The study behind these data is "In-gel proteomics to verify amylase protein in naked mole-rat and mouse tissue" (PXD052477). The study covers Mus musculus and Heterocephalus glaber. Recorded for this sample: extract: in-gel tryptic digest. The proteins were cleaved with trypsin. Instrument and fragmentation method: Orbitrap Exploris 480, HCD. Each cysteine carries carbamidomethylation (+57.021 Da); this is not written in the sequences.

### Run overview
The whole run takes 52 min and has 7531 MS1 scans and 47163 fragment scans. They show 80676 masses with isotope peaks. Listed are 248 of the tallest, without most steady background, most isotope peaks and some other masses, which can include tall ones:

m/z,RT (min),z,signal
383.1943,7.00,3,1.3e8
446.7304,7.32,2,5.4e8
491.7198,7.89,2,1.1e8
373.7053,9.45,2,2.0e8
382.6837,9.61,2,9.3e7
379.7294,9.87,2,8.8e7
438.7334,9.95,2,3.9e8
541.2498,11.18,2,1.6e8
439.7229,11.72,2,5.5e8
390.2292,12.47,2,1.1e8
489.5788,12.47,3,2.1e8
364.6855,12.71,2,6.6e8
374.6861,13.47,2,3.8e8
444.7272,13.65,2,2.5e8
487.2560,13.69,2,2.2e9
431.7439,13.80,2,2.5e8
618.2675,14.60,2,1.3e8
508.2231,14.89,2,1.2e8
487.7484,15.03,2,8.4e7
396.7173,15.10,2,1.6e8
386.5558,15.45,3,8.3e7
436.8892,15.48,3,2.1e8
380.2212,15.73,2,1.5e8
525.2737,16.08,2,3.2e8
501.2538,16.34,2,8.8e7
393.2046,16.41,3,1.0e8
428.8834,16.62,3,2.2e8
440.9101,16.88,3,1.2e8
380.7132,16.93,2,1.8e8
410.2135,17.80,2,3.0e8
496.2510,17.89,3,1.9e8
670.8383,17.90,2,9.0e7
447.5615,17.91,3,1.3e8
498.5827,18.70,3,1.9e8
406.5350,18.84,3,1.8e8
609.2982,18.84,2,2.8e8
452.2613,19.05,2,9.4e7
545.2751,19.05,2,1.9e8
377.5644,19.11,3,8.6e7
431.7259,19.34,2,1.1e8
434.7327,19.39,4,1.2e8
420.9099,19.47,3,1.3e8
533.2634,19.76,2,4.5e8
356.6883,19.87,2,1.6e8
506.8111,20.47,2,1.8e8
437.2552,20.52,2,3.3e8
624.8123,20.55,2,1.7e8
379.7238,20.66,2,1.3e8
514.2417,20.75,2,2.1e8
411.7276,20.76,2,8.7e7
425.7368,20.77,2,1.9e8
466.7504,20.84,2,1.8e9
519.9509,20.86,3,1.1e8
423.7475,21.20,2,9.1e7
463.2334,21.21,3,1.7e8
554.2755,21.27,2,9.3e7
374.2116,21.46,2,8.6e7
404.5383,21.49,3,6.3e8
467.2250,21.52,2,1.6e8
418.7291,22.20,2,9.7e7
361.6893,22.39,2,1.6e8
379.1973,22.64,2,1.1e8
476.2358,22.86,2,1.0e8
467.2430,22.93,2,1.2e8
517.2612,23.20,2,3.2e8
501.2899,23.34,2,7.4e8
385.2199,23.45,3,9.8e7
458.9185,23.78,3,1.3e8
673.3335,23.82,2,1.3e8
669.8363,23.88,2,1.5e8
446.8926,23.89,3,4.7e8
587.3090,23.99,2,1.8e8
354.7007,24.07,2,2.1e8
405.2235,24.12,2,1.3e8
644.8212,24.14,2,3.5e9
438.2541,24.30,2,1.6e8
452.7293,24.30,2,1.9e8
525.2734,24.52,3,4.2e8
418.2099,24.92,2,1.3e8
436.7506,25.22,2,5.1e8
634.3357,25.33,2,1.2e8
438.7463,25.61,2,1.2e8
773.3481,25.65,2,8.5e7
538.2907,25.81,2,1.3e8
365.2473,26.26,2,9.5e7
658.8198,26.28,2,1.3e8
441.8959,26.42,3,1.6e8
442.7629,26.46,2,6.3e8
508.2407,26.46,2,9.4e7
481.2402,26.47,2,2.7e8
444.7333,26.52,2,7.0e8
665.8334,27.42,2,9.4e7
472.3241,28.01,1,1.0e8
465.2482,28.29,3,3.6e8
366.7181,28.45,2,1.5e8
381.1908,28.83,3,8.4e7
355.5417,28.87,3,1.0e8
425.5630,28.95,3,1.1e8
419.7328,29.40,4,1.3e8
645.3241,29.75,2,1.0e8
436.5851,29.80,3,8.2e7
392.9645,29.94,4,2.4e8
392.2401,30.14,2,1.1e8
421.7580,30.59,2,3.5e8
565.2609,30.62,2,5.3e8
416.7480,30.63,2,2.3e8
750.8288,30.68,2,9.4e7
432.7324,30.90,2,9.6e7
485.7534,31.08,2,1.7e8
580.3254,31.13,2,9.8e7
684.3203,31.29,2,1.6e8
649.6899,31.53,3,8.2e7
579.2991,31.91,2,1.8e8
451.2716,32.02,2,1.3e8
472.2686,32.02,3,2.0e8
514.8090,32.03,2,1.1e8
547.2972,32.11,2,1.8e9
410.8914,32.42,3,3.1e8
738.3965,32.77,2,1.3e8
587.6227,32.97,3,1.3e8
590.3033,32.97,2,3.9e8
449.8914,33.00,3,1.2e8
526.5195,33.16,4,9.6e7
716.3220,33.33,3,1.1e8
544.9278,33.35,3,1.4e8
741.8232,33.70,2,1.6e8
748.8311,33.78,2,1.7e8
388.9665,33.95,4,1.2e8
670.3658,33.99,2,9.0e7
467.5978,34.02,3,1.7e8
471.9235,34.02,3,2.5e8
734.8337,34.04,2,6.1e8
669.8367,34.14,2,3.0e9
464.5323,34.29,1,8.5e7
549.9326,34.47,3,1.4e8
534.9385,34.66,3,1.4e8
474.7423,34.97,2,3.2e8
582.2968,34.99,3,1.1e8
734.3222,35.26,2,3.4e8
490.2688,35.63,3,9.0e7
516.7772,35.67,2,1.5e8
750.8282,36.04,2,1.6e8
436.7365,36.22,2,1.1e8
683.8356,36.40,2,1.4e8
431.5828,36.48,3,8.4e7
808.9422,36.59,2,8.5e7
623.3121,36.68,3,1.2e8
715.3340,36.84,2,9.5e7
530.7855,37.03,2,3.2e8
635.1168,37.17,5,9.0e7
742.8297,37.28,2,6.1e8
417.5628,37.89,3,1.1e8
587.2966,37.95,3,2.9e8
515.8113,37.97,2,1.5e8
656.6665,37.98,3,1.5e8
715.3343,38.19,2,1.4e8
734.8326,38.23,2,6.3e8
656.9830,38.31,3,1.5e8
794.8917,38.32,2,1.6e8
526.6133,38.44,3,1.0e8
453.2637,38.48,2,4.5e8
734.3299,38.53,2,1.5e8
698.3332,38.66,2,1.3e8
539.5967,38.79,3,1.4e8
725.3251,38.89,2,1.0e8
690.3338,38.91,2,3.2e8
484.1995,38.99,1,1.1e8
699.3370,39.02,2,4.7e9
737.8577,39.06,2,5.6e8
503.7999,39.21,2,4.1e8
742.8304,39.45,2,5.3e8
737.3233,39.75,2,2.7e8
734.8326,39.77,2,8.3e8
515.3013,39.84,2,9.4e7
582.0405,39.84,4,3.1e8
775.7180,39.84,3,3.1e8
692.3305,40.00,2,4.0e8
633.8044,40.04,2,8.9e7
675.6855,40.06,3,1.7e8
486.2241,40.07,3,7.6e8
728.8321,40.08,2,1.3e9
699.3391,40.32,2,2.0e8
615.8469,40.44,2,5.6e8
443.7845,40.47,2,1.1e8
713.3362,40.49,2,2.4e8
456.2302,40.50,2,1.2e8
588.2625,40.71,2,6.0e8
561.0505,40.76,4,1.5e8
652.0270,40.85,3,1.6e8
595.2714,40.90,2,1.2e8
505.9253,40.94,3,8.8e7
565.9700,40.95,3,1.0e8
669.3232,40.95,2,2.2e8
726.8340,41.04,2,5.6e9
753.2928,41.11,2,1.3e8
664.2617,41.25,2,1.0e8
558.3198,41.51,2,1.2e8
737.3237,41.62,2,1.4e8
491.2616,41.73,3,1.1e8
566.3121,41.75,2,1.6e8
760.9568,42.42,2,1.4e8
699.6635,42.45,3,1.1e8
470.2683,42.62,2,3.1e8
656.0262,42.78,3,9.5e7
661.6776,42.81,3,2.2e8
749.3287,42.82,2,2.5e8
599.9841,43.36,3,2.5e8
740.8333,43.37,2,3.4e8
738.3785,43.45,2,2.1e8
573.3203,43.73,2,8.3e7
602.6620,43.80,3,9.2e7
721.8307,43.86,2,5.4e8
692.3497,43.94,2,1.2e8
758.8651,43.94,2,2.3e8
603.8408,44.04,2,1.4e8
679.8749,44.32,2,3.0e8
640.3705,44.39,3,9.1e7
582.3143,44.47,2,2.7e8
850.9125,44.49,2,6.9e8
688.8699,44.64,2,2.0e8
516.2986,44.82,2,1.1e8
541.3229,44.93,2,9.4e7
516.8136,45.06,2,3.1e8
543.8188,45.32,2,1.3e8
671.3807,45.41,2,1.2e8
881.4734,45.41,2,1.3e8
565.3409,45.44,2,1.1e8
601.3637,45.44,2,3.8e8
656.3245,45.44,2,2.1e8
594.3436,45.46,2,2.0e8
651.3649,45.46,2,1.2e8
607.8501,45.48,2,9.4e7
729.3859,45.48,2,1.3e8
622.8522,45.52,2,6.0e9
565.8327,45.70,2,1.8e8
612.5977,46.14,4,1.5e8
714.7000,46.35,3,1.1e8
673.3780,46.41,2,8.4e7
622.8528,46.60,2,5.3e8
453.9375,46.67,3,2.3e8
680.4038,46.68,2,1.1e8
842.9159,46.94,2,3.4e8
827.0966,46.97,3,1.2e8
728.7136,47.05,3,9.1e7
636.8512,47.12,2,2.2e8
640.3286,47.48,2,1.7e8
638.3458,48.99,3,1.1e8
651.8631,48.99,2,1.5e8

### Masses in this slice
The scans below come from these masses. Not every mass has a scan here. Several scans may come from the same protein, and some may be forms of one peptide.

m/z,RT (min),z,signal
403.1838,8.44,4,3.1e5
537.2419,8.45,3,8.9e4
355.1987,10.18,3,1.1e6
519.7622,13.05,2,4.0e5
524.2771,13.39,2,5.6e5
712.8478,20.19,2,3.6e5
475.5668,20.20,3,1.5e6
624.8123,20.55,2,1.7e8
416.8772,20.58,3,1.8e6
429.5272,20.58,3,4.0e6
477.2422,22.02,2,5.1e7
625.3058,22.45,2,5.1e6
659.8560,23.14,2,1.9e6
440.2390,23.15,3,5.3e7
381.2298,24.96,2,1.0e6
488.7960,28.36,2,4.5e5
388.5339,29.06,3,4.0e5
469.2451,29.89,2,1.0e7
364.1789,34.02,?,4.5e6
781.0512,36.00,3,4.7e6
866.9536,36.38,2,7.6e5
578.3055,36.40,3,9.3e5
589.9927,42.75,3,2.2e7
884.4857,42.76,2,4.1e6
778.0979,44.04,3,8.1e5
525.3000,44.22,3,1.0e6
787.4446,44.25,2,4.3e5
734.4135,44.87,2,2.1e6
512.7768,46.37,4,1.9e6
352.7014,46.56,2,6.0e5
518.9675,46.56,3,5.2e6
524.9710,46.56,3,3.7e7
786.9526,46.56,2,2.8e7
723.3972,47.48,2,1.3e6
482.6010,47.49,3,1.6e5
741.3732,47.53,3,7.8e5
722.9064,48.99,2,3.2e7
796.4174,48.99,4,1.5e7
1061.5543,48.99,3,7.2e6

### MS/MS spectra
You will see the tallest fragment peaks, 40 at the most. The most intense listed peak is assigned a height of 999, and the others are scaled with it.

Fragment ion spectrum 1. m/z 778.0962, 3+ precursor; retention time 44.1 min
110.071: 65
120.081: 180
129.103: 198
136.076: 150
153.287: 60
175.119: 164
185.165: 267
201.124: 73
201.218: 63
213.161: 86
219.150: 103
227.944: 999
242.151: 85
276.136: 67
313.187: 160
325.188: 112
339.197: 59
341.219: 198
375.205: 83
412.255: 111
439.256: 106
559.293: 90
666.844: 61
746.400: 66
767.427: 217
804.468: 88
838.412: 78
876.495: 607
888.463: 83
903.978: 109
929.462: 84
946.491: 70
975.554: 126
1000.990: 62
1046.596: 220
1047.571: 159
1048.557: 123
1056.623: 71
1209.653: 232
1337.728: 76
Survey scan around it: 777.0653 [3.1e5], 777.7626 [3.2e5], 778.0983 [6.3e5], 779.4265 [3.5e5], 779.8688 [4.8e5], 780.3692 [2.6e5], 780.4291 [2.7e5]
Annotated peaks: y7 (876.495); a2 (185.165); y10 (1209.653); y9 (1046.596); y13(2+) (767.427); b3 (341.219); y1 (175.119); internal LQA (313.187); imm. Y (136.076); y8 (975.554); internal PVQ (325.188); b4 (412.255); y16(2+) (903.978); b2 (213.161); internal LQ (242.151); y11 (1337.728)
Proposed sequence: VLQALGSEPVQYAVPVVKYDR picked at isotope +1 99%
From: Unconventional myosin-Ic (Myo1c, G5BCW0, Heterocephalus glaber)

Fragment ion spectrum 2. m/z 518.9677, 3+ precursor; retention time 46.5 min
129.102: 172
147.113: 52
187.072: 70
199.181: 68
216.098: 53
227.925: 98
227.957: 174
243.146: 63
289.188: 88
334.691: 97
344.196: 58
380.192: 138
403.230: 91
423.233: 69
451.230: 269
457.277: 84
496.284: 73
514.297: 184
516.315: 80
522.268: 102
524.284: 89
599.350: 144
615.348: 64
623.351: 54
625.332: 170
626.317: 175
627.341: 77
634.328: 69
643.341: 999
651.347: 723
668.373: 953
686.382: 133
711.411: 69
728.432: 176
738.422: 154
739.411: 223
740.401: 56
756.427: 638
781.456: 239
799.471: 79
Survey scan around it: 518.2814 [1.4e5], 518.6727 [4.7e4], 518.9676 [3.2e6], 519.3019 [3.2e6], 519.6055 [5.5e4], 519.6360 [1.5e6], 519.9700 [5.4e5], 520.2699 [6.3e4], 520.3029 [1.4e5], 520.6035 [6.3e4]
Annotated peaks: b6 (643.341); y7-H2O (668.373); b7 (756.427); y8-H2O (781.456); b5 (514.297); a7 (728.432); b6-NH3 (626.317); y1-H2O (129.102); b6-H2O (625.332); b7-H2O (738.422); y6 (599.350); y7 (686.382); y7-H2O(2+) (334.691); y4 (403.230); y3 (289.188); b4 (457.277); y5 (516.315); y8 (799.471); b5-H2O (496.284); internal GE (187.072); a6 (615.348); b2 (243.146); b3 (344.196); internal NT (216.098); y1 (147.113)
Proposed sequence: KNTLGELIST(-18.01)LNAAK 85%; or something else 15%
From: Triosephosphate isomerase (Tpi1, A0AAX6QB31, Heterocephalus glaber)

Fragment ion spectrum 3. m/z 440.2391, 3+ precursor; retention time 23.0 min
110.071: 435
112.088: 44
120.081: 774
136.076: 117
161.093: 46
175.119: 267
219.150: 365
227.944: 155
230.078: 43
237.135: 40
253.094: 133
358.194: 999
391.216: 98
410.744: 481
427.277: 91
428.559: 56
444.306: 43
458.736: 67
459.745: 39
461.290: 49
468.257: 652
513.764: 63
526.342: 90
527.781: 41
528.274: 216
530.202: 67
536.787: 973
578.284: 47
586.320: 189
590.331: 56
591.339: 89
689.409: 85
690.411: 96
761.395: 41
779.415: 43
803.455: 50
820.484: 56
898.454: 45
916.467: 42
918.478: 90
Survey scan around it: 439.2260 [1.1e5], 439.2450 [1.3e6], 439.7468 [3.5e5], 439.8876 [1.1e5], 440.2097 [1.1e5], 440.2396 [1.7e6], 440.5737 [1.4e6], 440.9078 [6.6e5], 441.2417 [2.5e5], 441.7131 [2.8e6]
Annotated peaks: y8(3+) (358.194); y8(2+) (536.787); imm. F (120.081); y7(2+) (468.257); y6(2+) (410.744); imm. H (110.071); a2 (219.150); y1 (175.119); y8-NH3(2+) (528.274); y9(2+) (586.320); internal HD (253.094); imm. Y (136.076); y9(3+) (391.216); y3-NH3 (427.277); y7-NH3 (918.478); y4-NH3 (526.342); y5-NH3 (689.409); internal HDNY (530.202); y6 (820.484); y6-NH3 (803.455); imm. R-NH3 (112.088); y3 (444.306); internal DN (230.078); y8-H2O(2+) (527.781); internal VH (237.135); y7-NH3(2+) (459.745)
Proposed sequence: FVHDNYVIRR 99%
From: Carbamoyl-phosphate synthase [ammonia], mitochondrial (CPS1, A0A0P6J923, Heterocephalus glaber)

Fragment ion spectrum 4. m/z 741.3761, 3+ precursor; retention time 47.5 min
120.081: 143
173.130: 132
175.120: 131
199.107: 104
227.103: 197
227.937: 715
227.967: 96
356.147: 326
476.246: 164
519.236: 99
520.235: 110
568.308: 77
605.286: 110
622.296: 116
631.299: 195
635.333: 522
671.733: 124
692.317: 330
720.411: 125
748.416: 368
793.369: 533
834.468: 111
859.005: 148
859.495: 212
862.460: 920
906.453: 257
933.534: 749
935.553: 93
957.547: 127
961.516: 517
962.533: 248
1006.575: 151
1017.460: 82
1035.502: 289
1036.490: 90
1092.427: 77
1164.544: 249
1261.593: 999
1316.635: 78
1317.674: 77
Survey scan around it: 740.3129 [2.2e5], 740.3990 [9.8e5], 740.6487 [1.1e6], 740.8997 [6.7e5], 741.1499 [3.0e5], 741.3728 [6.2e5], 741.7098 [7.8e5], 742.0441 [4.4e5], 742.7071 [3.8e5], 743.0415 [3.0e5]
Annotated peaks: y11 (1261.593); b7 (862.460); a8 (933.534); y7 (793.369); b5 (635.333); b8 (961.516); b6 (748.416); y6 (692.317); internal PEE (356.147); y9 (1035.502); y8 (906.453); y10 (1164.544); internal PE (227.103); y11(2+) (631.299); y4 (476.246); imm. F (120.081); y1 (175.120); y11-H2O(2+) (622.296); a7 (834.468); y5 (605.286); internal PE-CO (199.107)
Proposed sequence: RFSPFLNVPEELTSEATER 99%
From: Carboxylic ester hydrolase (GW7_01635, G5AMH8, Heterocephalus glaber)

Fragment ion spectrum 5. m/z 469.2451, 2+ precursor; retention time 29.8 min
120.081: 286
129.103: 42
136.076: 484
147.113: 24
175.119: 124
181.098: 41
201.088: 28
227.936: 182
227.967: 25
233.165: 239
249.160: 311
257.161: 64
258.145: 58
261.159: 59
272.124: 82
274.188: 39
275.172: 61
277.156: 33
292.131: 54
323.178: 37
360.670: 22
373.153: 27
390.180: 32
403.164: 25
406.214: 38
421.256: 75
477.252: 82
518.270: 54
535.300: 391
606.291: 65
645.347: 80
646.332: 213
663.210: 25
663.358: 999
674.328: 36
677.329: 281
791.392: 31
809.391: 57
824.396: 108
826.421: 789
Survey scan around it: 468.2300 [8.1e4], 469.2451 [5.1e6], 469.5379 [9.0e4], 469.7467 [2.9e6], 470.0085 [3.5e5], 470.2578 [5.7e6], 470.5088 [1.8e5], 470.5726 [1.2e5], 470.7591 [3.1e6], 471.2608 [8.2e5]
Annotated peaks: imm. F (120.081); y6 (677.329); a2 (233.165); y7 (824.396); y4 (477.252); internal AEA (272.124); y5 (606.291); y2-H2O (257.161); y2 (275.172); b2 (261.159); y2-NH3 (258.145); y1-H2O (129.103); y3 (406.214); internal AEAM (403.164); y1 (147.113)
Proposed sequence: LFAEAMQK 99%
From: Carbamoyl-phosphate synthase [ammonia], mitochondrial (CPS1, A0A0P6J923, Heterocephalus glaber)

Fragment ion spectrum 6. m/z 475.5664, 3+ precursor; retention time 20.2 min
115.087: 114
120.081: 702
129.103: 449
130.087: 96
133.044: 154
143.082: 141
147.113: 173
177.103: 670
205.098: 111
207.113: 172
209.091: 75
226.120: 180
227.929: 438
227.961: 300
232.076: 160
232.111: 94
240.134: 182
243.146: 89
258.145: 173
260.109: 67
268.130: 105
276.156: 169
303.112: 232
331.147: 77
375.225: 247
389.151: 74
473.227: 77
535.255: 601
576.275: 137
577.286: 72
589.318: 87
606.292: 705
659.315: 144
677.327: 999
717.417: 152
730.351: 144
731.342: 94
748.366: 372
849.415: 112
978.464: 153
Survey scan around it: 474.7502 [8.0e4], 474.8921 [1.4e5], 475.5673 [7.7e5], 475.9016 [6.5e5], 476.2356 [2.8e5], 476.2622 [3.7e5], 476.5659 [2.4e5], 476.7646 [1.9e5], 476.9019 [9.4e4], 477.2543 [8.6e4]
Annotated peaks: b6 (677.327); y5 (606.292); imm. F (120.081); a2 (177.103); y4 (535.255); y1-H2O (129.103); b7 (748.366); y3 (375.225); internal AAC (303.112); y1 (147.113); y2-H2O (258.145); y2 (276.156); internal AC (232.076); imm. C(cam) (133.044); y9 (978.464); b7-H2O (730.351); b6-H2O (659.315); internal AA (143.082); b5 (576.275); internal AA-CO (115.087); y8 (849.415); b2 (205.098); y4(2+) (268.130); y1-NH3 (130.087); b7-NH3 (731.342); internal CV-CO (232.111); internal NK (243.146); internal ACV (331.147); internal CVE (389.151); internal CV (260.109)
Proposed sequence: GFNKETAAACVEK 99%
From: Translin (TSN, A0A0P6IX47, Heterocephalus glaber)

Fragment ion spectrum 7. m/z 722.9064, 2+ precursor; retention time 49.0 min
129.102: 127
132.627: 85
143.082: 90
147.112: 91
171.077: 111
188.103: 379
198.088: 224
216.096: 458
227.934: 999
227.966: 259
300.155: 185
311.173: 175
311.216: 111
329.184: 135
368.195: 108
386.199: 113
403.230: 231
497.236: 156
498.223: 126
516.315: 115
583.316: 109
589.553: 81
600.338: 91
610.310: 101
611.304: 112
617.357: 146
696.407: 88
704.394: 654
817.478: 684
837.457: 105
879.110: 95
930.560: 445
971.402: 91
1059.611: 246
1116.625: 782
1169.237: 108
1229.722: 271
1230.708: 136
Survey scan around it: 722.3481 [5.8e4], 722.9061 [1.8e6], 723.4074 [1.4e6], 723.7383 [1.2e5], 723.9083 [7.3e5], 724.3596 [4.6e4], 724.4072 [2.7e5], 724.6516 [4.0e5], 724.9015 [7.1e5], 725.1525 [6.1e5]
Compared with scan 2, the neutral mass is about 110.08 Da lighter. Shared peaks include that scan's y1, y4 and y5.
Annotated peaks: y11 (1116.625); y8 (817.478); y7 (704.394); b2 (216.096); y9 (930.560); a2 (188.103); y12 (1229.722); y10 (1059.611); y4 (403.230); b2-H2O (198.088); internal LGE (300.155); b3-H2O (311.173); b5-H2O (497.236); y6 (617.357); b3 (329.184); y1-H2O (129.102); b5-NH3 (498.223); y5 (516.315); b4 (386.199); b6-NH3 (611.304); b4-H2O (368.195); b6-H2O (610.310); y1 (147.112); y6-NH3 (600.338); internal AA (143.082)
Proposed sequence: NTLGELISTLNAAK 99%
From: Triosephosphate isomerase (Tpi1, A0AAX6QB31, Heterocephalus glaber)

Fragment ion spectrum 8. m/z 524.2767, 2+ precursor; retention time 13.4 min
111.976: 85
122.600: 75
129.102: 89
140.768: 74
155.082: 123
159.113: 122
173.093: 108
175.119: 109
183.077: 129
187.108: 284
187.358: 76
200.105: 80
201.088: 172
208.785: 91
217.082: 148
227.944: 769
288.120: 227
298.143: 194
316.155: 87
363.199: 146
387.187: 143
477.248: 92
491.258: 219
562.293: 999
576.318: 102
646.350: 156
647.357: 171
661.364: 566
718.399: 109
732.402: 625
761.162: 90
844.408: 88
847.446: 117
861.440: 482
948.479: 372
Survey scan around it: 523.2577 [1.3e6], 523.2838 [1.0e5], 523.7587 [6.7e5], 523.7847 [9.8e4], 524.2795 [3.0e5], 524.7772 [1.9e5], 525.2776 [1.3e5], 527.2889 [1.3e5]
Annotated peaks: y5 (562.293); y7 (732.402); y6 (661.364); y8 (861.440); y9 (948.479); b2 (187.108); internal SEA (288.120); y4 (491.258); b3-H2O (298.143); internal EA (201.088); internal SE (217.082); y3 (363.199); b4 (387.187); internal EA-H2O (183.077); a2 (159.113); y1 (175.119); internal EA-CO (173.093); y8-NH3 (844.408); b3 (316.155); internal AQ (200.105)
Proposed sequence: VSEAVAQSTR 99%
From: Triosephosphate isomerase (Tpi1, A0AAX6QB31, Heterocephalus glaber)

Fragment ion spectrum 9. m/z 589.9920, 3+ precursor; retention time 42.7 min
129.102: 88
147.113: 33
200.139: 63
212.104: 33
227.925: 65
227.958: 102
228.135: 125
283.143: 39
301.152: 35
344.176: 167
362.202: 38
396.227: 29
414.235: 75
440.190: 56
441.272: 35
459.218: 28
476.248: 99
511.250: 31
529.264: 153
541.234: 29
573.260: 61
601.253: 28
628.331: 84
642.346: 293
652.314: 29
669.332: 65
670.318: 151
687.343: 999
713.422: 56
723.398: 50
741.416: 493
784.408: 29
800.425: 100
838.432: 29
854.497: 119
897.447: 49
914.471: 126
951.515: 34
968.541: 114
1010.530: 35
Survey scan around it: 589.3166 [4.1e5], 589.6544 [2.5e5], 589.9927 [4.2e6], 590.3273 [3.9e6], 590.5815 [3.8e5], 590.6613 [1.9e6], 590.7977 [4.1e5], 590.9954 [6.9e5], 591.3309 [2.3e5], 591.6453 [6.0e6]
Annotated peaks: y6 (687.343); b7 (741.416); b6 (642.346); y6(2+) (344.176); b5 (529.264); y6-NH3 (670.318); y8 (914.471); internal IN (228.135); b8 (854.497); b9 (968.541); y7 (800.425); y4 (476.248); y1-H2O (129.102); b4 (414.235); y6-H2O (669.332); internal IN-CO (200.139); y5-NH3 (573.260); internal PNNN (440.190); a7 (713.422); b7-H2O (723.398); y8-NH3 (897.447); b3-H2O (283.143); y3 (362.202); y9-NH3 (1010.530); b3 (301.152); internal IDLV (441.272); b9-NH3 (951.515); internal PN (212.104); y1 (147.113); b5-H2O (511.250); b4-H2O (396.227); internal PNNNT (541.234); y4-NH3 (459.218)
Proposed sequence: DGKIDLVINLPNNNTK 99%
From: Carbamoyl-phosphate synthase [ammonia], mitochondrial (CPS1, A0A0P6J923, Heterocephalus glaber)

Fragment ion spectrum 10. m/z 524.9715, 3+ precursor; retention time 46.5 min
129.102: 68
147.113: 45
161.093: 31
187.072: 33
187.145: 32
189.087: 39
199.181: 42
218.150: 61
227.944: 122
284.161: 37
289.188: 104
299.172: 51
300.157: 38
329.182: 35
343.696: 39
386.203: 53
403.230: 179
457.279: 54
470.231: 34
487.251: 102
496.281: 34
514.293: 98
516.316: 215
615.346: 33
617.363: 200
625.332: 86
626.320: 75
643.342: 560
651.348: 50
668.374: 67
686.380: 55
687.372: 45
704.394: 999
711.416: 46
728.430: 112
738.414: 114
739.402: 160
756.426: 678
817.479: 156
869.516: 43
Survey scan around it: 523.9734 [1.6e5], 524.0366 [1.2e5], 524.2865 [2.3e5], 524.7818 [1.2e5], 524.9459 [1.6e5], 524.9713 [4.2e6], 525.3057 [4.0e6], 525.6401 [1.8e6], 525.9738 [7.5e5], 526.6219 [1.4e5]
Relative to scan 2, this peptide measures about 18.01 Da heavier. Recurring here: that scan's b4, b6, b7, y1, y3, y4 and y5. Shifted by that mass: scan 2's y6 to 617.363, y7 to 704.394, y8 to 817.479.
Annotated peaks: y7 (704.394); b7 (756.426); b6 (643.342); y5 (516.316); y6 (617.363); y4 (403.230); b7-NH3 (739.402); y8 (817.479); b7-H2O (738.414); a7 (728.430); y3 (289.188); b6-H2O (625.332); b6-NH3 (626.320); y1-H2O (129.102); y2 (218.150); y7-H2O (686.380); b4 (457.279); y4-NH3 (386.203); internal LNA (299.172); y1 (147.113); y7-NH3 (687.372); b8 (869.516); internal ST (189.087); y7-H2O(2+) (343.696); internal LGE (300.157); internal NTL (329.182); a6 (615.346); internal GE (187.072); internal ST-CO (161.093)
Proposed sequence: KNTLGELISTLNAAK 99%
From: Triosephosphate isomerase (Tpi1, A0AAX6QB31, Heterocephalus glaber)

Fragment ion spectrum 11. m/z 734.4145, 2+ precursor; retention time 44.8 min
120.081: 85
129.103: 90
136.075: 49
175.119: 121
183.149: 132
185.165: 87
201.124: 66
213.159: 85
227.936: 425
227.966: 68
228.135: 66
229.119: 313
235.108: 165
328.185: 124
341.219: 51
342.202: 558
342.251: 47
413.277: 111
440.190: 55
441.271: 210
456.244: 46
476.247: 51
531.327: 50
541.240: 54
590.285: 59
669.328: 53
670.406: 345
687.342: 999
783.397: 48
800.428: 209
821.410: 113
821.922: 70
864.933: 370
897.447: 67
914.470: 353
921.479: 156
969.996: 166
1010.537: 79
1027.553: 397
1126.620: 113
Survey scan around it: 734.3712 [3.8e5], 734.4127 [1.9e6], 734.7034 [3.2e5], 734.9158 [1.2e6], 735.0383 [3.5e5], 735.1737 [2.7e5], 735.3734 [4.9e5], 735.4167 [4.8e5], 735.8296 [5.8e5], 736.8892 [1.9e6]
Against scan 9, the neutral mass is about 300.14 Da lighter. Recurring here: that scan's y4, y6, y7 and y8. Shifted by that mass: scan 9's b5 to 229.119 (b2 here), b6 to 342.202 (b3 here), b7 to 441.271 (b4 here).
Annotated peaks: y6 (687.342); b3 (342.202); y9 (1027.553); y8 (914.470); b2 (229.119); b4 (441.271); y7 (800.428); internal DLV (328.185); y10 (1126.620); a4 (413.277); y1-H2O (129.103); internal LV-CO (185.165); internal LV (213.159); y8-NH3 (897.447); internal IN (228.135); a2 (201.124); y5 (590.285); internal PNNN (440.190); internal PNNNT (541.240); y6-H2O (669.328); y4 (476.247); internal INL (341.219); y7-NH3 (783.397)
Proposed sequence: IDLVINLPNNNTK 99%
From: Carbamoyl-phosphate synthase [ammonia], mitochondrial (CPS1, A0A0P6J923, Heterocephalus glaber)

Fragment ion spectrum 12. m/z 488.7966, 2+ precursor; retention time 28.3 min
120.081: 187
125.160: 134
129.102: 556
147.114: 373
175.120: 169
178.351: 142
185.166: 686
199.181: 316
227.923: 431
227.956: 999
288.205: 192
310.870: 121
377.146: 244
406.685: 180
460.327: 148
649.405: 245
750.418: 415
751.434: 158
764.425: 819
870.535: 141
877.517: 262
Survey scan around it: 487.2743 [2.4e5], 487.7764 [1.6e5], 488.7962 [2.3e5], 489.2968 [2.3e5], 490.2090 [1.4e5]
Annotated peaks: -
Proposed sequence: no reliable match

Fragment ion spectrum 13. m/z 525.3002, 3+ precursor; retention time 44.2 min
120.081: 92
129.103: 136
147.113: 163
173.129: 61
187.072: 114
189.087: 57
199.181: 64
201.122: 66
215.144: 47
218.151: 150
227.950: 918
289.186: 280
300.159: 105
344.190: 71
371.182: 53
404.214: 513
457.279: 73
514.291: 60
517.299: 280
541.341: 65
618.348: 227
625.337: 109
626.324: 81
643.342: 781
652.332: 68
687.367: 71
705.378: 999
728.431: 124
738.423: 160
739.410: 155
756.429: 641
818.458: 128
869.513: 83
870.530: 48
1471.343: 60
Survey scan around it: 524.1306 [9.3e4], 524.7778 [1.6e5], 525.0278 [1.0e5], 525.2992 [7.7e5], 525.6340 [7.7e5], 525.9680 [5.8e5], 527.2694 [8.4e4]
Compared with scan 10, the neutral mass is about 0.99 Da heavier. Recurring here: scan 10's b4, b6, b7, b8, y1, y2 and y3. Shifted by that mass: that scan's y4 to 404.214, y5 to 517.299, y6 to 618.348, y7 to 705.378, y8 to 818.458.
Annotated peaks: y7 (705.378); b6 (643.342); b7 (756.429); y4 (404.214); y3 (289.186); y5 (517.299); y6 (618.348); y1 (147.113); b7-H2O (738.423); b7-NH3 (739.410); y2 (218.151); y1-H2O (129.103); y8 (818.458); a7 (728.431); internal GE (187.072); b6-H2O (625.337); b8 (869.513); b6-NH3 (626.324); b4 (457.279); y7-H2O (687.367); b3 (344.190); y2-NH3 (201.122); b5 (514.291); internal ST (189.087)
Proposed sequence: KNTLGELISTLN(+0.98)AAK 99%
From: Triosephosphate isomerase (Tpi1, A0AAX6QB31, Heterocephalus glaber)

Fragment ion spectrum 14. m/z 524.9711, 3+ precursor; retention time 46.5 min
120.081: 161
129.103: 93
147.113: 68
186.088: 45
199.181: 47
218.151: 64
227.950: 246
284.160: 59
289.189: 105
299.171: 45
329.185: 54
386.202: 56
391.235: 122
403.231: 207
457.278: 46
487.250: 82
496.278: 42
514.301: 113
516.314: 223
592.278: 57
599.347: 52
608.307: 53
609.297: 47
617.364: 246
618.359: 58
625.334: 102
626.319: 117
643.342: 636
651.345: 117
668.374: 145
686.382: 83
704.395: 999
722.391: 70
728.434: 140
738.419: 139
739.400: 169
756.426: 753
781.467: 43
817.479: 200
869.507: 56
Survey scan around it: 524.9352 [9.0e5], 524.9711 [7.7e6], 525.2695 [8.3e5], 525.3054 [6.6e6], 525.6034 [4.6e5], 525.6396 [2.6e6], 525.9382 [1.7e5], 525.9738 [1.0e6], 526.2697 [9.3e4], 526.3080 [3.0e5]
The same precursor as scan 10 and at about the same time. Shared peaks include scan 10's y1, y2, y3, y4, y5, y6, y7 and y8.
Annotated peaks: y7 (704.395); b7 (756.426); b6 (643.342); y6 (617.364); y5 (516.314); y4 (403.231); y8 (817.479); b7-NH3 (739.400); a7 (728.434); b7-H2O (738.419); b6-NH3 (626.319); b5 (514.301); y3 (289.189); b6-H2O (625.334); y1-H2O (129.103); y7-H2O (686.382); y1 (147.113); y2 (218.151); y4-NH3 (386.202); b8 (869.507); internal NTL (329.185); y6-H2O (599.347); b4 (457.278); internal LNA (299.171); internal NA (186.088)
Proposed sequence: KNTLGELISTLNAAK 99%
From: Triosephosphate isomerase (Tpi1, A0AAX6QB31, Heterocephalus glaber)

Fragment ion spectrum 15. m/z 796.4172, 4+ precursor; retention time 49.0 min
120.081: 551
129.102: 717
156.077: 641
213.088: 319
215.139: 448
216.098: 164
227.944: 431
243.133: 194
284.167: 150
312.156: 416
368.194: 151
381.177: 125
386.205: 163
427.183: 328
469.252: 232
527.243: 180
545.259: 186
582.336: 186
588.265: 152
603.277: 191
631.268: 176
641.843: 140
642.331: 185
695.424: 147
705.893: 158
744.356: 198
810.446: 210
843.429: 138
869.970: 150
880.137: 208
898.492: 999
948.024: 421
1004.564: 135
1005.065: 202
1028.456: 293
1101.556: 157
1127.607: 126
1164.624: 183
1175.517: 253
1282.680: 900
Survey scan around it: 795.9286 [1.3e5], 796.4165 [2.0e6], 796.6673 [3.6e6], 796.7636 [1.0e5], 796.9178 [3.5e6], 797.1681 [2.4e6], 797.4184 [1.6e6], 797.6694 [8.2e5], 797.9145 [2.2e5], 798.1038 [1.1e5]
Annotated peaks: y17(2+) (898.492); y11 (1282.680); y1 (156.077); imm. F (120.081); a2 (215.139); y18(2+) (948.024); b3-H2O (312.156); internal PDVD (427.183); internal PD (213.088); b10 (1028.456); b11 (1175.517); y4 (469.252); y7 (810.446); y25(3+) (880.137); y19(2+) M+1 (1005.065); b2 (243.133); b5 (545.259); y5 (582.336); b5-H2O (527.243); internal SQ (216.098); y12(2+) (705.893); internal PEFVD (588.265); y16(2+) (869.970); y6 (695.424); y11(2+) (641.843); y19(2+) (1004.564)
Proposed sequence: ELSSQPDVDGFLVGGASLKPEFVDIINAKH 99%
From: Triosephosphate isomerase (Tpi1, A0AAX6QB31, Heterocephalus glaber)

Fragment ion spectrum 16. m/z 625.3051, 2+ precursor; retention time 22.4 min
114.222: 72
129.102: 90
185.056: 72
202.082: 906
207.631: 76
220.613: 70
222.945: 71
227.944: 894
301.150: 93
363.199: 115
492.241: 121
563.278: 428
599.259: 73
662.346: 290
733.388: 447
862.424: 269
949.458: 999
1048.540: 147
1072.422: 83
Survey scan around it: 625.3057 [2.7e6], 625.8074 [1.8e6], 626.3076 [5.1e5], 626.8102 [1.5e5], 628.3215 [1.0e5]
Annotated peaks: y9 (949.458); b2 (202.082); y7 (733.388); y5 (563.278); y6 (662.346); y8 (862.424); y4 (492.241); y3 (363.199); b3 (301.150); b2-NH3 (185.056)
Proposed sequence: SNVSEAVAQ(+0.98)STR 99%
From: Triosephosphate isomerase (Tpi1, A0AAX6QB31, Heterocephalus glaber)

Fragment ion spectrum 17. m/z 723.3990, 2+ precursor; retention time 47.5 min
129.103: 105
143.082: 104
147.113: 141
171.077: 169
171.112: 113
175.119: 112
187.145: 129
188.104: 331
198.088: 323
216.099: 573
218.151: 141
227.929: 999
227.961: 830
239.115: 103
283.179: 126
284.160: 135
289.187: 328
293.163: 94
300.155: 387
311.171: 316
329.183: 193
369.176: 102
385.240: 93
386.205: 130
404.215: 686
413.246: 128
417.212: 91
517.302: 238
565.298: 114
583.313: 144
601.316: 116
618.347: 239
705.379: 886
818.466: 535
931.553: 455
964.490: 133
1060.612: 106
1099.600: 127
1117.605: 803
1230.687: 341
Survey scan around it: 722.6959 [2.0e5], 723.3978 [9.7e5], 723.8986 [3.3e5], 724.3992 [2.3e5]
Against scan 7, the neutral mass is about 0.99 Da heavier. Shared peaks include scan 7's b2, b3, b4 and y1. Shifted by that mass: scan 7's y4 to 404.215, y5 to 517.302, y6 to 618.347, y7 to 705.379, y8 to 818.466.
Annotated peaks: y7 (705.379); y11 (1117.605); y4 (404.215); b2 (216.099); y8 (818.466); y9 (931.553); internal LGE (300.155); y12 (1230.687); a2 (188.104); y3 (289.187); b2-H2O (198.088); b3-H2O (311.171); y6 (618.347); y5 (517.302); b3 (329.183); y1 (147.113); y2 (218.151); b4 (386.205); y11-H2O (1099.600); y6-NH3 (601.316); internal LG (171.112); y1-H2O (129.103); internal AA (143.082); b4-NH3 (369.176)
Proposed sequence: NTLGELISTLN(+0.98)AAK 99%
From: Triosephosphate isomerase (Tpi1, A0AAX6QB31, Heterocephalus glaber)

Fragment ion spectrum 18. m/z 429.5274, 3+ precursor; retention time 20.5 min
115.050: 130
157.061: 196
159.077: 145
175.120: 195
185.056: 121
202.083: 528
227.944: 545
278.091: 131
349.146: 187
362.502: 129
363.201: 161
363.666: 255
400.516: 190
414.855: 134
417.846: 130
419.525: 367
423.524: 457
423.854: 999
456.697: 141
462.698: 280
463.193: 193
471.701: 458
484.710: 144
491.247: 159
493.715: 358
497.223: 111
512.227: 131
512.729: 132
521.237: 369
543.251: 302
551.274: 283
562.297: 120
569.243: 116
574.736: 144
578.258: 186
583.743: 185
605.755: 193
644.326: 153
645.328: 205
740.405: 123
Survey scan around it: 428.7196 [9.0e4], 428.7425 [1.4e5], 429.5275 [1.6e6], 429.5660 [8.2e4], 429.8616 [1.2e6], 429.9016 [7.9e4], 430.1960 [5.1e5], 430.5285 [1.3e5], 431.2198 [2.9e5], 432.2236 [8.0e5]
Annotated peaks: precursor-NH3(3+) (423.854); b2 (202.083); precursor-H2O(3+) (423.524); y9(2+) (493.715); y10(2+) (543.251); y1 (175.120); y11(3+) (400.516); y3 (363.201); y9-H2O(2+) (484.710); y10(3+) (362.502); b2-NH3 (185.056); y5 (562.297)
Proposed sequence: SNVSEAVAQSTR and a calcium ion in place of two protons (+37.947 Da), position not fixed by the fragments 40%; or something else 60%
From: Triosephosphate isomerase (Tpi1, A0AAX6QB31, Heterocephalus glaber), if the peptide is right

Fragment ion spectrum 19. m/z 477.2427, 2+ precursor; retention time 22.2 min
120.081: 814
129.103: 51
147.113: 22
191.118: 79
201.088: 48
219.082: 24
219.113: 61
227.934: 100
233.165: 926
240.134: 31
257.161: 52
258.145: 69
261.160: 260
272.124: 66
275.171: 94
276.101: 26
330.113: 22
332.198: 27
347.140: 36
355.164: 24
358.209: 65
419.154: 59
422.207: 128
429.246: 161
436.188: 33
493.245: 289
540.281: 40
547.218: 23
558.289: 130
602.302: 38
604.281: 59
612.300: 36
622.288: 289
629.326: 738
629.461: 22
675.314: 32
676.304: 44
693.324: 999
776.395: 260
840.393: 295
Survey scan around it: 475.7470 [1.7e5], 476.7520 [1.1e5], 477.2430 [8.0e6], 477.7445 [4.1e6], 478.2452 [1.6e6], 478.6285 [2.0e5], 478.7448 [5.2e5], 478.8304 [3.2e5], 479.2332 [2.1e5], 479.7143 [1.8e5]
Against scan 5, the neutral mass is about 16.00 Da heavier. Shared peaks include that scan's b2, y1 and y2. Shifted by that mass: scan 5's y3 to 422.207, y4 to 493.245, y5 to 622.288, y6 to 693.324, y7 to 840.393.
Annotated peaks: y6 (693.324); a2 (233.165); imm. F (120.081); y6-CH4SO (629.326); y7 (840.393); y5 (622.288); y4 (493.245); y7-CH4SO (776.395); b2 (261.160); y4-CH4SO (429.246); y5-CH4SO (558.289); y3 (422.207); y2 (275.171); internal FA-CO (191.118); y2-NH3 (258.145); internal AEA (272.124); y3-CH4SO (358.209); internal FA (219.113); y5-H2O (604.281); y2-H2O (257.161); y1-H2O (129.103); internal AE (201.088); y6-NH3 (676.304); internal AM(+15.99)Q (347.140); y6-H2O (675.314); b3 (332.198); internal M(+15.99)Q (276.101); internal AM(+15.99) (219.082); y1 (147.113)
Proposed sequence: LFAEAM(+15.99)QK 99%
From: Carbamoyl-phosphate synthase [ammonia], mitochondrial (CPS1, A0A0P6J923, Heterocephalus glaber)

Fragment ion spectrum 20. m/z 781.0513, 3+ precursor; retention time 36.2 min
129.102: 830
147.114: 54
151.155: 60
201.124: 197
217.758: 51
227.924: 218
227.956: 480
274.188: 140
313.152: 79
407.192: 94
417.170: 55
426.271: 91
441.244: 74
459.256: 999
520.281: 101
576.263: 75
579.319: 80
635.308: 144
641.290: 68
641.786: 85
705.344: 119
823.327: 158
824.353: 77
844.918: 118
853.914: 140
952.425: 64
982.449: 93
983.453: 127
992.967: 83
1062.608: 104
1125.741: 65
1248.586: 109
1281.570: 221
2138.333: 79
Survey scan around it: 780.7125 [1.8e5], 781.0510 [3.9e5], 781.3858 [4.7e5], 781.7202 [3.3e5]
Annotated peaks: -
Proposed sequence: unassigned

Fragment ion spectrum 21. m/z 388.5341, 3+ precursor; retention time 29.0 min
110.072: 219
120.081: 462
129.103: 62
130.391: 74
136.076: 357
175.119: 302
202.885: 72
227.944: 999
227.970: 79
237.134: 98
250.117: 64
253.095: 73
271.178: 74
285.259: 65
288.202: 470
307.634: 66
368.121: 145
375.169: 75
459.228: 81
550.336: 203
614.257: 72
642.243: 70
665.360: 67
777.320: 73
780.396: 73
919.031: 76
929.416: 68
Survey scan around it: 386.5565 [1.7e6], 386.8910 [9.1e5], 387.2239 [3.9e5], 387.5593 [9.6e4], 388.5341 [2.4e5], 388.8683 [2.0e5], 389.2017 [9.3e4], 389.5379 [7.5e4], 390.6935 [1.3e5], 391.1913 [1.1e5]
Relative to scan 3, the neutral mass is about 155.12 Da lighter. Recurring here: scan 3's y1. Shifted by that mass, divided by the ion's charge: scan 3's y6 to 665.360 (y5 here), y8(2+) to 459.228 (y7(2+) here).
Annotated peaks: y2 (288.202); imm. F (120.081); imm. Y (136.076); y1 (175.119); imm. H (110.072); y4 (550.336); internal HDN(+0.98) (368.121); internal VH (237.134); y7(2+) (459.228); y2-NH3 (271.178); y6 (780.396); b6 (777.320); internal HD (253.095); b5 (614.257); y5 (665.360); b5(2+) (307.634); b4(2+) (250.117)
Proposed sequence: FVHDN(+0.98)YVIR 99%
From: Carbamoyl-phosphate synthase [ammonia], mitochondrial (CPS1, A0A0P6J923, Heterocephalus glaber)

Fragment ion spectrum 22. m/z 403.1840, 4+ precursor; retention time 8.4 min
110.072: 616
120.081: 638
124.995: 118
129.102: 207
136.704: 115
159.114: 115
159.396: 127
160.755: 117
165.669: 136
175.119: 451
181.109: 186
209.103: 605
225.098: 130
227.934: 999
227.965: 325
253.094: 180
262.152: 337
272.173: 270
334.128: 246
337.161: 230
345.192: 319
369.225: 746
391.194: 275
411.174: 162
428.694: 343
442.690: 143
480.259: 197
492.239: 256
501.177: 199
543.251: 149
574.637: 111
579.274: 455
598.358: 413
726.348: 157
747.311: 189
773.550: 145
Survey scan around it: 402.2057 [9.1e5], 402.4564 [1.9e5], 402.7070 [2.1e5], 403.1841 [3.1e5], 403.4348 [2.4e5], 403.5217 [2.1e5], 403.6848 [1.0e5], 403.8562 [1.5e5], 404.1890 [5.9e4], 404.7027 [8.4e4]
Annotated peaks: imm. F (120.081); imm. H (110.072); b2 (209.103); y5 (579.274); y1 (175.119); y2 (262.152); y3 (391.194); y4 (492.239); b3 (337.161); b7 (747.311); a2 (181.109); internal HD (253.094); y6 (726.348); b8(2+) (442.690); internal SH (225.098)
Proposed sequence: AHQASHDHFSTESR 99%
From: Interferon-induced, double-stranded RNA-activated protein kinase (Eif2ak2, A0AAX6NXZ5, Heterocephalus glaber)

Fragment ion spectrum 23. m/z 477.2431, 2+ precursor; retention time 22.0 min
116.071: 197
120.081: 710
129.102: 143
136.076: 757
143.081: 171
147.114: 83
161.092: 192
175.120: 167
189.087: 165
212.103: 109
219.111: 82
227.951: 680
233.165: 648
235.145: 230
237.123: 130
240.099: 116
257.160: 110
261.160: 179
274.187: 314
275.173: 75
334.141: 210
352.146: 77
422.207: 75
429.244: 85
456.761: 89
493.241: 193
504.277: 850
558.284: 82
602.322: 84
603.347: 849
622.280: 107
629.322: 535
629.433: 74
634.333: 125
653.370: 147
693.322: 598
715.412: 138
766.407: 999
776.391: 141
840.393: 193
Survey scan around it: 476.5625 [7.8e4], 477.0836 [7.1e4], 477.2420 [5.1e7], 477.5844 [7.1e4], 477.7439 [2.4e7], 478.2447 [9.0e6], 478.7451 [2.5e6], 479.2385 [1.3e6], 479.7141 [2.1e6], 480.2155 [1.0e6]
Same precursor as scan 19 and at about the same time. The peaks in common include that scan's b2, y1, y2, y3, y4, y5, y6 and y7.
Annotated peaks: imm. F (120.081); a2 (233.165); y6 (693.322); y6-CH4SO (629.322); y7 (840.393); y4 (493.241); b2 (261.160); y1-H2O (129.102); y7-CH4SO (776.391); y2-H2O (257.160); y5 (622.280); y4-CH4SO (429.244); y1 (147.114); y2 (275.173); y3 (422.207)
Proposed sequence: LFAEAM(+15.99)QK 99%
From: Carbamoyl-phosphate synthase [ammonia], mitochondrial (CPS1, A0A0P6J923, Heterocephalus glaber)

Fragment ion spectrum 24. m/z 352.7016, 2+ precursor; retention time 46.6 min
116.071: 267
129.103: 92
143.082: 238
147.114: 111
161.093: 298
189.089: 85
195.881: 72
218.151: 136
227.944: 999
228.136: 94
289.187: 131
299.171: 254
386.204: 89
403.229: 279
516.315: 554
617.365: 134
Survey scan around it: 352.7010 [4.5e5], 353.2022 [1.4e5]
Compared with scan 7, this peptide measures about 740.41 Da lighter. Recurring here: scan 7's y1, y4, y5 and y6.
Annotated peaks: y5 (516.315); a2 (161.093); y4 (403.229); internal LNA (299.171); internal AA (143.082); y2 (218.151); y6 (617.365); y3 (289.187); y1 (147.114); internal LN (228.136); y1-H2O (129.103); y4-NH3 (386.204); b2 (189.089)
Proposed sequence: STLNAAK 99%
From: Triosephosphate isomerase (Tpi1, A0AAX6QB31, Heterocephalus glaber)

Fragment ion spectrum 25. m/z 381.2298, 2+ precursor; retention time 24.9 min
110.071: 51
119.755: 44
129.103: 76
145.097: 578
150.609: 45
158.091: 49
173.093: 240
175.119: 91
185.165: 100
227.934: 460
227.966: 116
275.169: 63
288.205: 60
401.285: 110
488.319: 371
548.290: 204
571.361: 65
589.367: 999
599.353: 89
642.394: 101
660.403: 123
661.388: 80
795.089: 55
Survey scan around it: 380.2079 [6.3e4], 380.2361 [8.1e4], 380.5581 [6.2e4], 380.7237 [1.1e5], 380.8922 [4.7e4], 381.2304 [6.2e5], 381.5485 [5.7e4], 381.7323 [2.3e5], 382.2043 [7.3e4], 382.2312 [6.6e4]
Annotated peaks: y5 (589.367); a2 (145.097); y4 (488.319); b2 (173.093); y6 (660.403); y3 (401.285); y6-H2O (642.394); y1 (175.119); y5-H2O (571.361); y2 (288.205); y1-NH3 (158.091)
Proposed sequence: TATSLLR 99%
From: Carboxylic ester hydrolase (GW7_01635, G5AMH8, Heterocephalus glaber)

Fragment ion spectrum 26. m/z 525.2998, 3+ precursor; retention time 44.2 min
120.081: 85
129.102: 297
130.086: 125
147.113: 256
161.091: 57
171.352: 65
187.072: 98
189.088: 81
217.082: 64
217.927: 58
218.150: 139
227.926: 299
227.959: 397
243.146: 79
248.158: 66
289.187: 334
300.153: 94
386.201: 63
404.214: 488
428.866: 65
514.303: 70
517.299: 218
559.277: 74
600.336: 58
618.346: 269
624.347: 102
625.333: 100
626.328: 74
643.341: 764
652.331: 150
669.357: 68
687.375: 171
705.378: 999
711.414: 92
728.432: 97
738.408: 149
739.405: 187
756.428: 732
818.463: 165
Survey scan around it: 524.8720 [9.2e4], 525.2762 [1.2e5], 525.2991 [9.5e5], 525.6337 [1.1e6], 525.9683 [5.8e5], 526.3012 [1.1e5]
Same precursor as scan 13 and at about the same time. Shared peaks include scan 13's y1, y2, y3, y4, y5, y6, y7 and y8.
Annotated peaks: y7 (705.378); b6 (643.341); b7 (756.428); y4 (404.214); y3 (289.187); y1-H2O (129.102); y6 (618.346); y1 (147.113); y5 (517.299); b7-NH3 (739.405); y7-H2O (687.375); y8 (818.463); b7-H2O (738.408); y2 (218.150); y1-NH3 (130.086); b6-H2O (625.333); internal GE (187.072); a7 (728.432); internal LGE (300.153); internal ST (189.088); b2 (243.146); b5 (514.303); y4-H2O (386.201); y6-H2O (600.336); internal ST-CO (161.091)
Proposed sequence: KNTLGELISTLN(+0.98)AAK 99%
From: Triosephosphate isomerase (Tpi1, A0AAX6QB31, Heterocephalus glaber)

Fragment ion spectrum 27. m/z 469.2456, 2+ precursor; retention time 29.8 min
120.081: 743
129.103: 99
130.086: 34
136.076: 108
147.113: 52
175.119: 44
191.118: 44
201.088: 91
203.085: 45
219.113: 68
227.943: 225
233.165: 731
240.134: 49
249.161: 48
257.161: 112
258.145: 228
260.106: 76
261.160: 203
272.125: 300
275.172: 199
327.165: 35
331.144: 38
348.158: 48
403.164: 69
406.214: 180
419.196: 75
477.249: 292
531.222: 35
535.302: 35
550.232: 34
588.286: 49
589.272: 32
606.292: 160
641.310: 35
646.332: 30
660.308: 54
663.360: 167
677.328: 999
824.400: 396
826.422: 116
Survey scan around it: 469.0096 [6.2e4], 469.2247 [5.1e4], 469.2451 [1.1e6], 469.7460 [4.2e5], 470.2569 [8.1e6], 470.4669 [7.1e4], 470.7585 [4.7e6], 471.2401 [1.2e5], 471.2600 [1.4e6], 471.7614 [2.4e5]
The same precursor as scan 5 and at about the same time. The peaks in common include that scan's b2, y1, y2, y3, y4, y5, y6 and y7.
Annotated peaks: y6 (677.328); imm. F (120.081); a2 (233.165); y7 (824.400); internal AEA (272.125); y4 (477.249); y2-NH3 (258.145); b2 (261.160); y2 (275.172); y3 (406.214); y5 (606.292); y2-H2O (257.161); y1-H2O (129.103); internal AE (201.088); internal MQ (260.106); internal FAEA (419.196); internal AEAM (403.164); internal FA (219.113); y6-NH3 (660.308); y1 (147.113); y5-H2O (588.286); internal FAE (348.158); internal AM (203.085); internal FA-CO (191.118); internal AMQ (331.144); y1-NH3 (130.086); y5-NH3 (589.272)
Proposed sequence: LFAEAMQK 99%
From: Carbamoyl-phosphate synthase [ammonia], mitochondrial (CPS1, A0A0P6J923, Heterocephalus glaber)

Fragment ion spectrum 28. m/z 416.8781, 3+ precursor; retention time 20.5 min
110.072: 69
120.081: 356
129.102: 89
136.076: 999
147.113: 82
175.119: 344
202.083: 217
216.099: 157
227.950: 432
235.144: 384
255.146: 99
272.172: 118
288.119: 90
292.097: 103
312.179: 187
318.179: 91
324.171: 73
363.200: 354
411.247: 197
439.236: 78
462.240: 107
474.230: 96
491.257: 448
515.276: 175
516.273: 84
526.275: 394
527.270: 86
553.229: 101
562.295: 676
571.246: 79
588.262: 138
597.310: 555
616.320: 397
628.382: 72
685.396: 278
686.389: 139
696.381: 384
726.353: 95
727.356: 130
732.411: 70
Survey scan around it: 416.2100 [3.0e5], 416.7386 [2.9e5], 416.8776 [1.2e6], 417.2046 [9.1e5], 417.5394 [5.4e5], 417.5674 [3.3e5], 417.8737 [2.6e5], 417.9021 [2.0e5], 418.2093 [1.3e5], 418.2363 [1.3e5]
Compared with scan 16, this peptide measures about 0.98 Da lighter. Recurring here: that scan's b2 and y3. Shifted by that mass: scan 16's y4 to 491.257, y5 to 562.295, y7 to 732.411.
Annotated peaks: y5 (562.295); y4 (491.257); y3 (363.200); y1 (175.119); b2 (202.083); y10-H2O(2+) (515.276); b6 (588.262); y4-NH3 (474.230); internal SEA (288.119); y7 (732.411)
Proposed sequence: SNVSEAVAQSTR 99%
From: Triosephosphate isomerase (Tpi1, A0AAX6QB31, Heterocephalus glaber)
Probably co-isolated: YVGSM(+15.99)VADVHR (3+), giving y2 (312.179); y3 (411.247); y4 (526.275); y5 (597.310); y6 (696.381)

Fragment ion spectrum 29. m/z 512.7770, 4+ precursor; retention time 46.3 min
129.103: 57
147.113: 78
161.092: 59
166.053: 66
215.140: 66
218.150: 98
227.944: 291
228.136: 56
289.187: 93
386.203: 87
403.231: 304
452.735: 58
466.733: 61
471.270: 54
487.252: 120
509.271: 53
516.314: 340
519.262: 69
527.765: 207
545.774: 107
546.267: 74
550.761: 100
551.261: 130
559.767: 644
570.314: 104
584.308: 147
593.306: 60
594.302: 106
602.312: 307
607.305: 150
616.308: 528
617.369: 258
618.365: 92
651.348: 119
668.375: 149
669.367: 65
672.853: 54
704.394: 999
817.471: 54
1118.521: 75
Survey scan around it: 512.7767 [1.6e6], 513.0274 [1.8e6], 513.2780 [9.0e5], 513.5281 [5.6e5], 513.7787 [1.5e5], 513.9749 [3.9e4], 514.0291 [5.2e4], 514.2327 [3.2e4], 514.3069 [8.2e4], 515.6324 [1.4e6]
Relative to scan 13, this peptide measures about 474.20 Da heavier. The peaks in common include that scan's y1, y2 and y3.
Annotated peaks: y7 (704.394); b10(2+) (559.767); b11(2+) (616.308); y5 (516.314); y4 (403.231); b11-H2O(2+) (607.305); b10-H2O(2+) M+1 (551.261); b10-H2O(2+) (550.761); y2 (218.150); y3 (289.187); y4-NH3 (386.203); y1 (147.113); b10 (1118.521); internal TL (215.140); b8(2+) (466.733); y1-H2O (129.103); internal LN (228.136); b12(2+) (672.853); y8 (817.471)
Proposed sequence: M(+15.99)N(+0.98)GRKNTLGELISTLNAAK 80%; or M(+15.99)NGRKN(+0.98)TLGELISTLNAAK 15%
From: Triosephosphate isomerase (Tpi1, A0AAX6QB31, Heterocephalus glaber)

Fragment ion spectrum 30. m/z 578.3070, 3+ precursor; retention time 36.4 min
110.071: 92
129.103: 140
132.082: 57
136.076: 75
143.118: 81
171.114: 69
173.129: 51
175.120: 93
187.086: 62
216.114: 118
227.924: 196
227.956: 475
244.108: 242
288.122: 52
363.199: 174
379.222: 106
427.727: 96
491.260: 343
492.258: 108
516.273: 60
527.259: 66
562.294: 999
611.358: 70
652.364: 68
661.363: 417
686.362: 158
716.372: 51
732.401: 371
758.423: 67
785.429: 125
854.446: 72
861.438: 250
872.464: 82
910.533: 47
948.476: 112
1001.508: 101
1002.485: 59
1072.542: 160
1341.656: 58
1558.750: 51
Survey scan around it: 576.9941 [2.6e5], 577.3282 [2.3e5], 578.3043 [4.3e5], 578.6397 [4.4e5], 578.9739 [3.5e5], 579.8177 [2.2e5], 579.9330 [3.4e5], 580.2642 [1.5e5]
Against scan 28, the neutral mass is about 484.29 Da heavier. Shared peaks include scan 28's y1, y3, y4, y5 and y7. Shifted by that mass: that scan's b2 to 686.362 (b6 here), b6 to 1072.542 (b10 here).
Annotated peaks: y5 (562.294); y6 (661.363); y7 (732.401); y4 (491.260); y8 (861.438); b2 (244.108); y3 (363.199); b10 (1072.542); b6 (686.362); b7 (785.429); a2 (216.114); y9 (948.476); b9 (1001.508); b8-H2O(2+) (427.727); y1 (175.120); b8 (872.464); internal AV-CO (143.118); b8-H2O (854.446); internal AV (171.114); internal SEA (288.122)
Proposed sequence: GWLKSNVSEAVAQSTR 99%
From: Triosephosphate isomerase (Tpi1, A0AAX6QB31, Heterocephalus glaber)

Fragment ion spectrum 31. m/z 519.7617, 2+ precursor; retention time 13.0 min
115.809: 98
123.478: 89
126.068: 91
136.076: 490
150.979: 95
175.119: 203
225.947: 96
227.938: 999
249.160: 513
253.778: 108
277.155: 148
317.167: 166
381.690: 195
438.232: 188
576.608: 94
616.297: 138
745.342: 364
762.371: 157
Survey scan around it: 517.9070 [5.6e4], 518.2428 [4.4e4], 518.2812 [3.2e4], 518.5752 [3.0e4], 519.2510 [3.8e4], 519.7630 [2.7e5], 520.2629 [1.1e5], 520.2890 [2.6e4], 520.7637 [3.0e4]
Annotated peaks: -
Proposed sequence: not identified

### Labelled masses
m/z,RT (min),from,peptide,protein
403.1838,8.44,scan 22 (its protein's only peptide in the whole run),AHQASHDHFSTESR,Eif2ak2 (rests on one peptide)
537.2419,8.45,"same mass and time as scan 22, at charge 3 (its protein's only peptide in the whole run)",AHQASHDHFSTESR,Eif2ak2 (rests on one peptide)
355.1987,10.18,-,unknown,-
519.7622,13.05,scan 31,unknown,-
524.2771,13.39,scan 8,VSEAVAQSTR,Tpi1
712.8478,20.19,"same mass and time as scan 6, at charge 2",GFNKETAAACVEK,TSN
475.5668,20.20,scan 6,GFNKETAAACVEK,TSN
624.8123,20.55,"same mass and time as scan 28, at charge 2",SNVSEAVAQSTR,Tpi1
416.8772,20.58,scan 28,SNVSEAVAQSTR,Tpi1
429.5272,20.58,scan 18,SNVSEAVAQSTR + a calcium ion in place of two protons (+37.947 Da) (site open) (only a guess),"Tpi1, if the peptide is right"
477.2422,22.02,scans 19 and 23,LFAEAM(+15.99)QK,CPS1
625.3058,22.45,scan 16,SNVSEAVAQ(+0.98)STR,Tpi1
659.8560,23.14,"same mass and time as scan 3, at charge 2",FVHDNYVIRR,CPS1
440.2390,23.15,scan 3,FVHDNYVIRR,CPS1
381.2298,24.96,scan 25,TATSLLR,Carboxylic ester hydrolase (G5AMH8)
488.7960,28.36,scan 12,unknown,-
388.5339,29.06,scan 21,FVHDN(+0.98)YVIR,CPS1
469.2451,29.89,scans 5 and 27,LFAEAMQK,CPS1
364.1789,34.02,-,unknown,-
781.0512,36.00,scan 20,unknown,-
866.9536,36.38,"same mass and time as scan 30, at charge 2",GWLKSNVSEAVAQSTR,Tpi1
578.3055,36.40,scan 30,GWLKSNVSEAVAQSTR,Tpi1
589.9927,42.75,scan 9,DGKIDLVINLPNNNTK,CPS1
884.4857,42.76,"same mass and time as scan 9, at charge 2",DGKIDLVINLPNNNTK,CPS1
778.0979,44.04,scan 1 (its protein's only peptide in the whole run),VLQALGSEPVQYAVPVVKYDR picked at isotope +1,Myo1c (rests on one peptide)
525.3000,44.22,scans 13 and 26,KNTLGELISTLN(+0.98)AAK,Tpi1
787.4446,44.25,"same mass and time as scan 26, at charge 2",KNTLGELISTLN(+0.98)AAK,Tpi1
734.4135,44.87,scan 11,IDLVINLPNNNTK,CPS1
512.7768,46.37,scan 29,M(+15.99)N(+0.98)GRKNTLGELISTLNAAK (site uncertain),Tpi1
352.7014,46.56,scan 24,STLNAAK,Tpi1
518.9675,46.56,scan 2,KNTLGELIST(-18.01)LNAAK,Tpi1
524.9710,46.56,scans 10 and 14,KNTLGELISTLNAAK,Tpi1
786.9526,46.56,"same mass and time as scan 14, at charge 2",KNTLGELISTLNAAK,Tpi1
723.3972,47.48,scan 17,NTLGELISTLN(+0.98)AAK,Tpi1
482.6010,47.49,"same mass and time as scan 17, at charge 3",NTLGELISTLN(+0.98)AAK,Tpi1
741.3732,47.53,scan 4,RFSPFLNVPEELTSEATER,Carboxylic ester hydrolase (G5AMH8)
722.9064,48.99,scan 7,NTLGELISTLNAAK,Tpi1
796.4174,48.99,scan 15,ELSSQPDVDGFLVGGASLKPEFVDIINAKH,Tpi1
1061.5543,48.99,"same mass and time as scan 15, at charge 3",ELSSQPDVDGFLVGGASLKPEFVDIINAKH,Tpi1

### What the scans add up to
- Scans 2, 7, 8, 10, 13, 14, 15, 16, 17, 24, 26, 28, 29 and 30: 8 peptides of Triosephosphate isomerase (Tpi1, A0AAX6QB31, Heterocephalus glaber). These scans cover residues 15-33, 191-206 and 220-249 of its 249 residues. Scan 18 may belong here too.
- Scans 3, 5, 9, 11, 19, 21, 23 and 27: 5 peptides of Carbamoyl-phosphate synthase [ammonia], mitochondrial (CPS1, A0A0P6J923, Heterocephalus glaber). These scans cover residues 1430-1455 and 1473-1480 of its 1501 residues.
- Scans 4 and 25: 2 peptides of Carboxylic ester hydrolase (GW7_01635, G5AMH8, Heterocephalus glaber). These scans cover residues 392-417 of its 582 residues.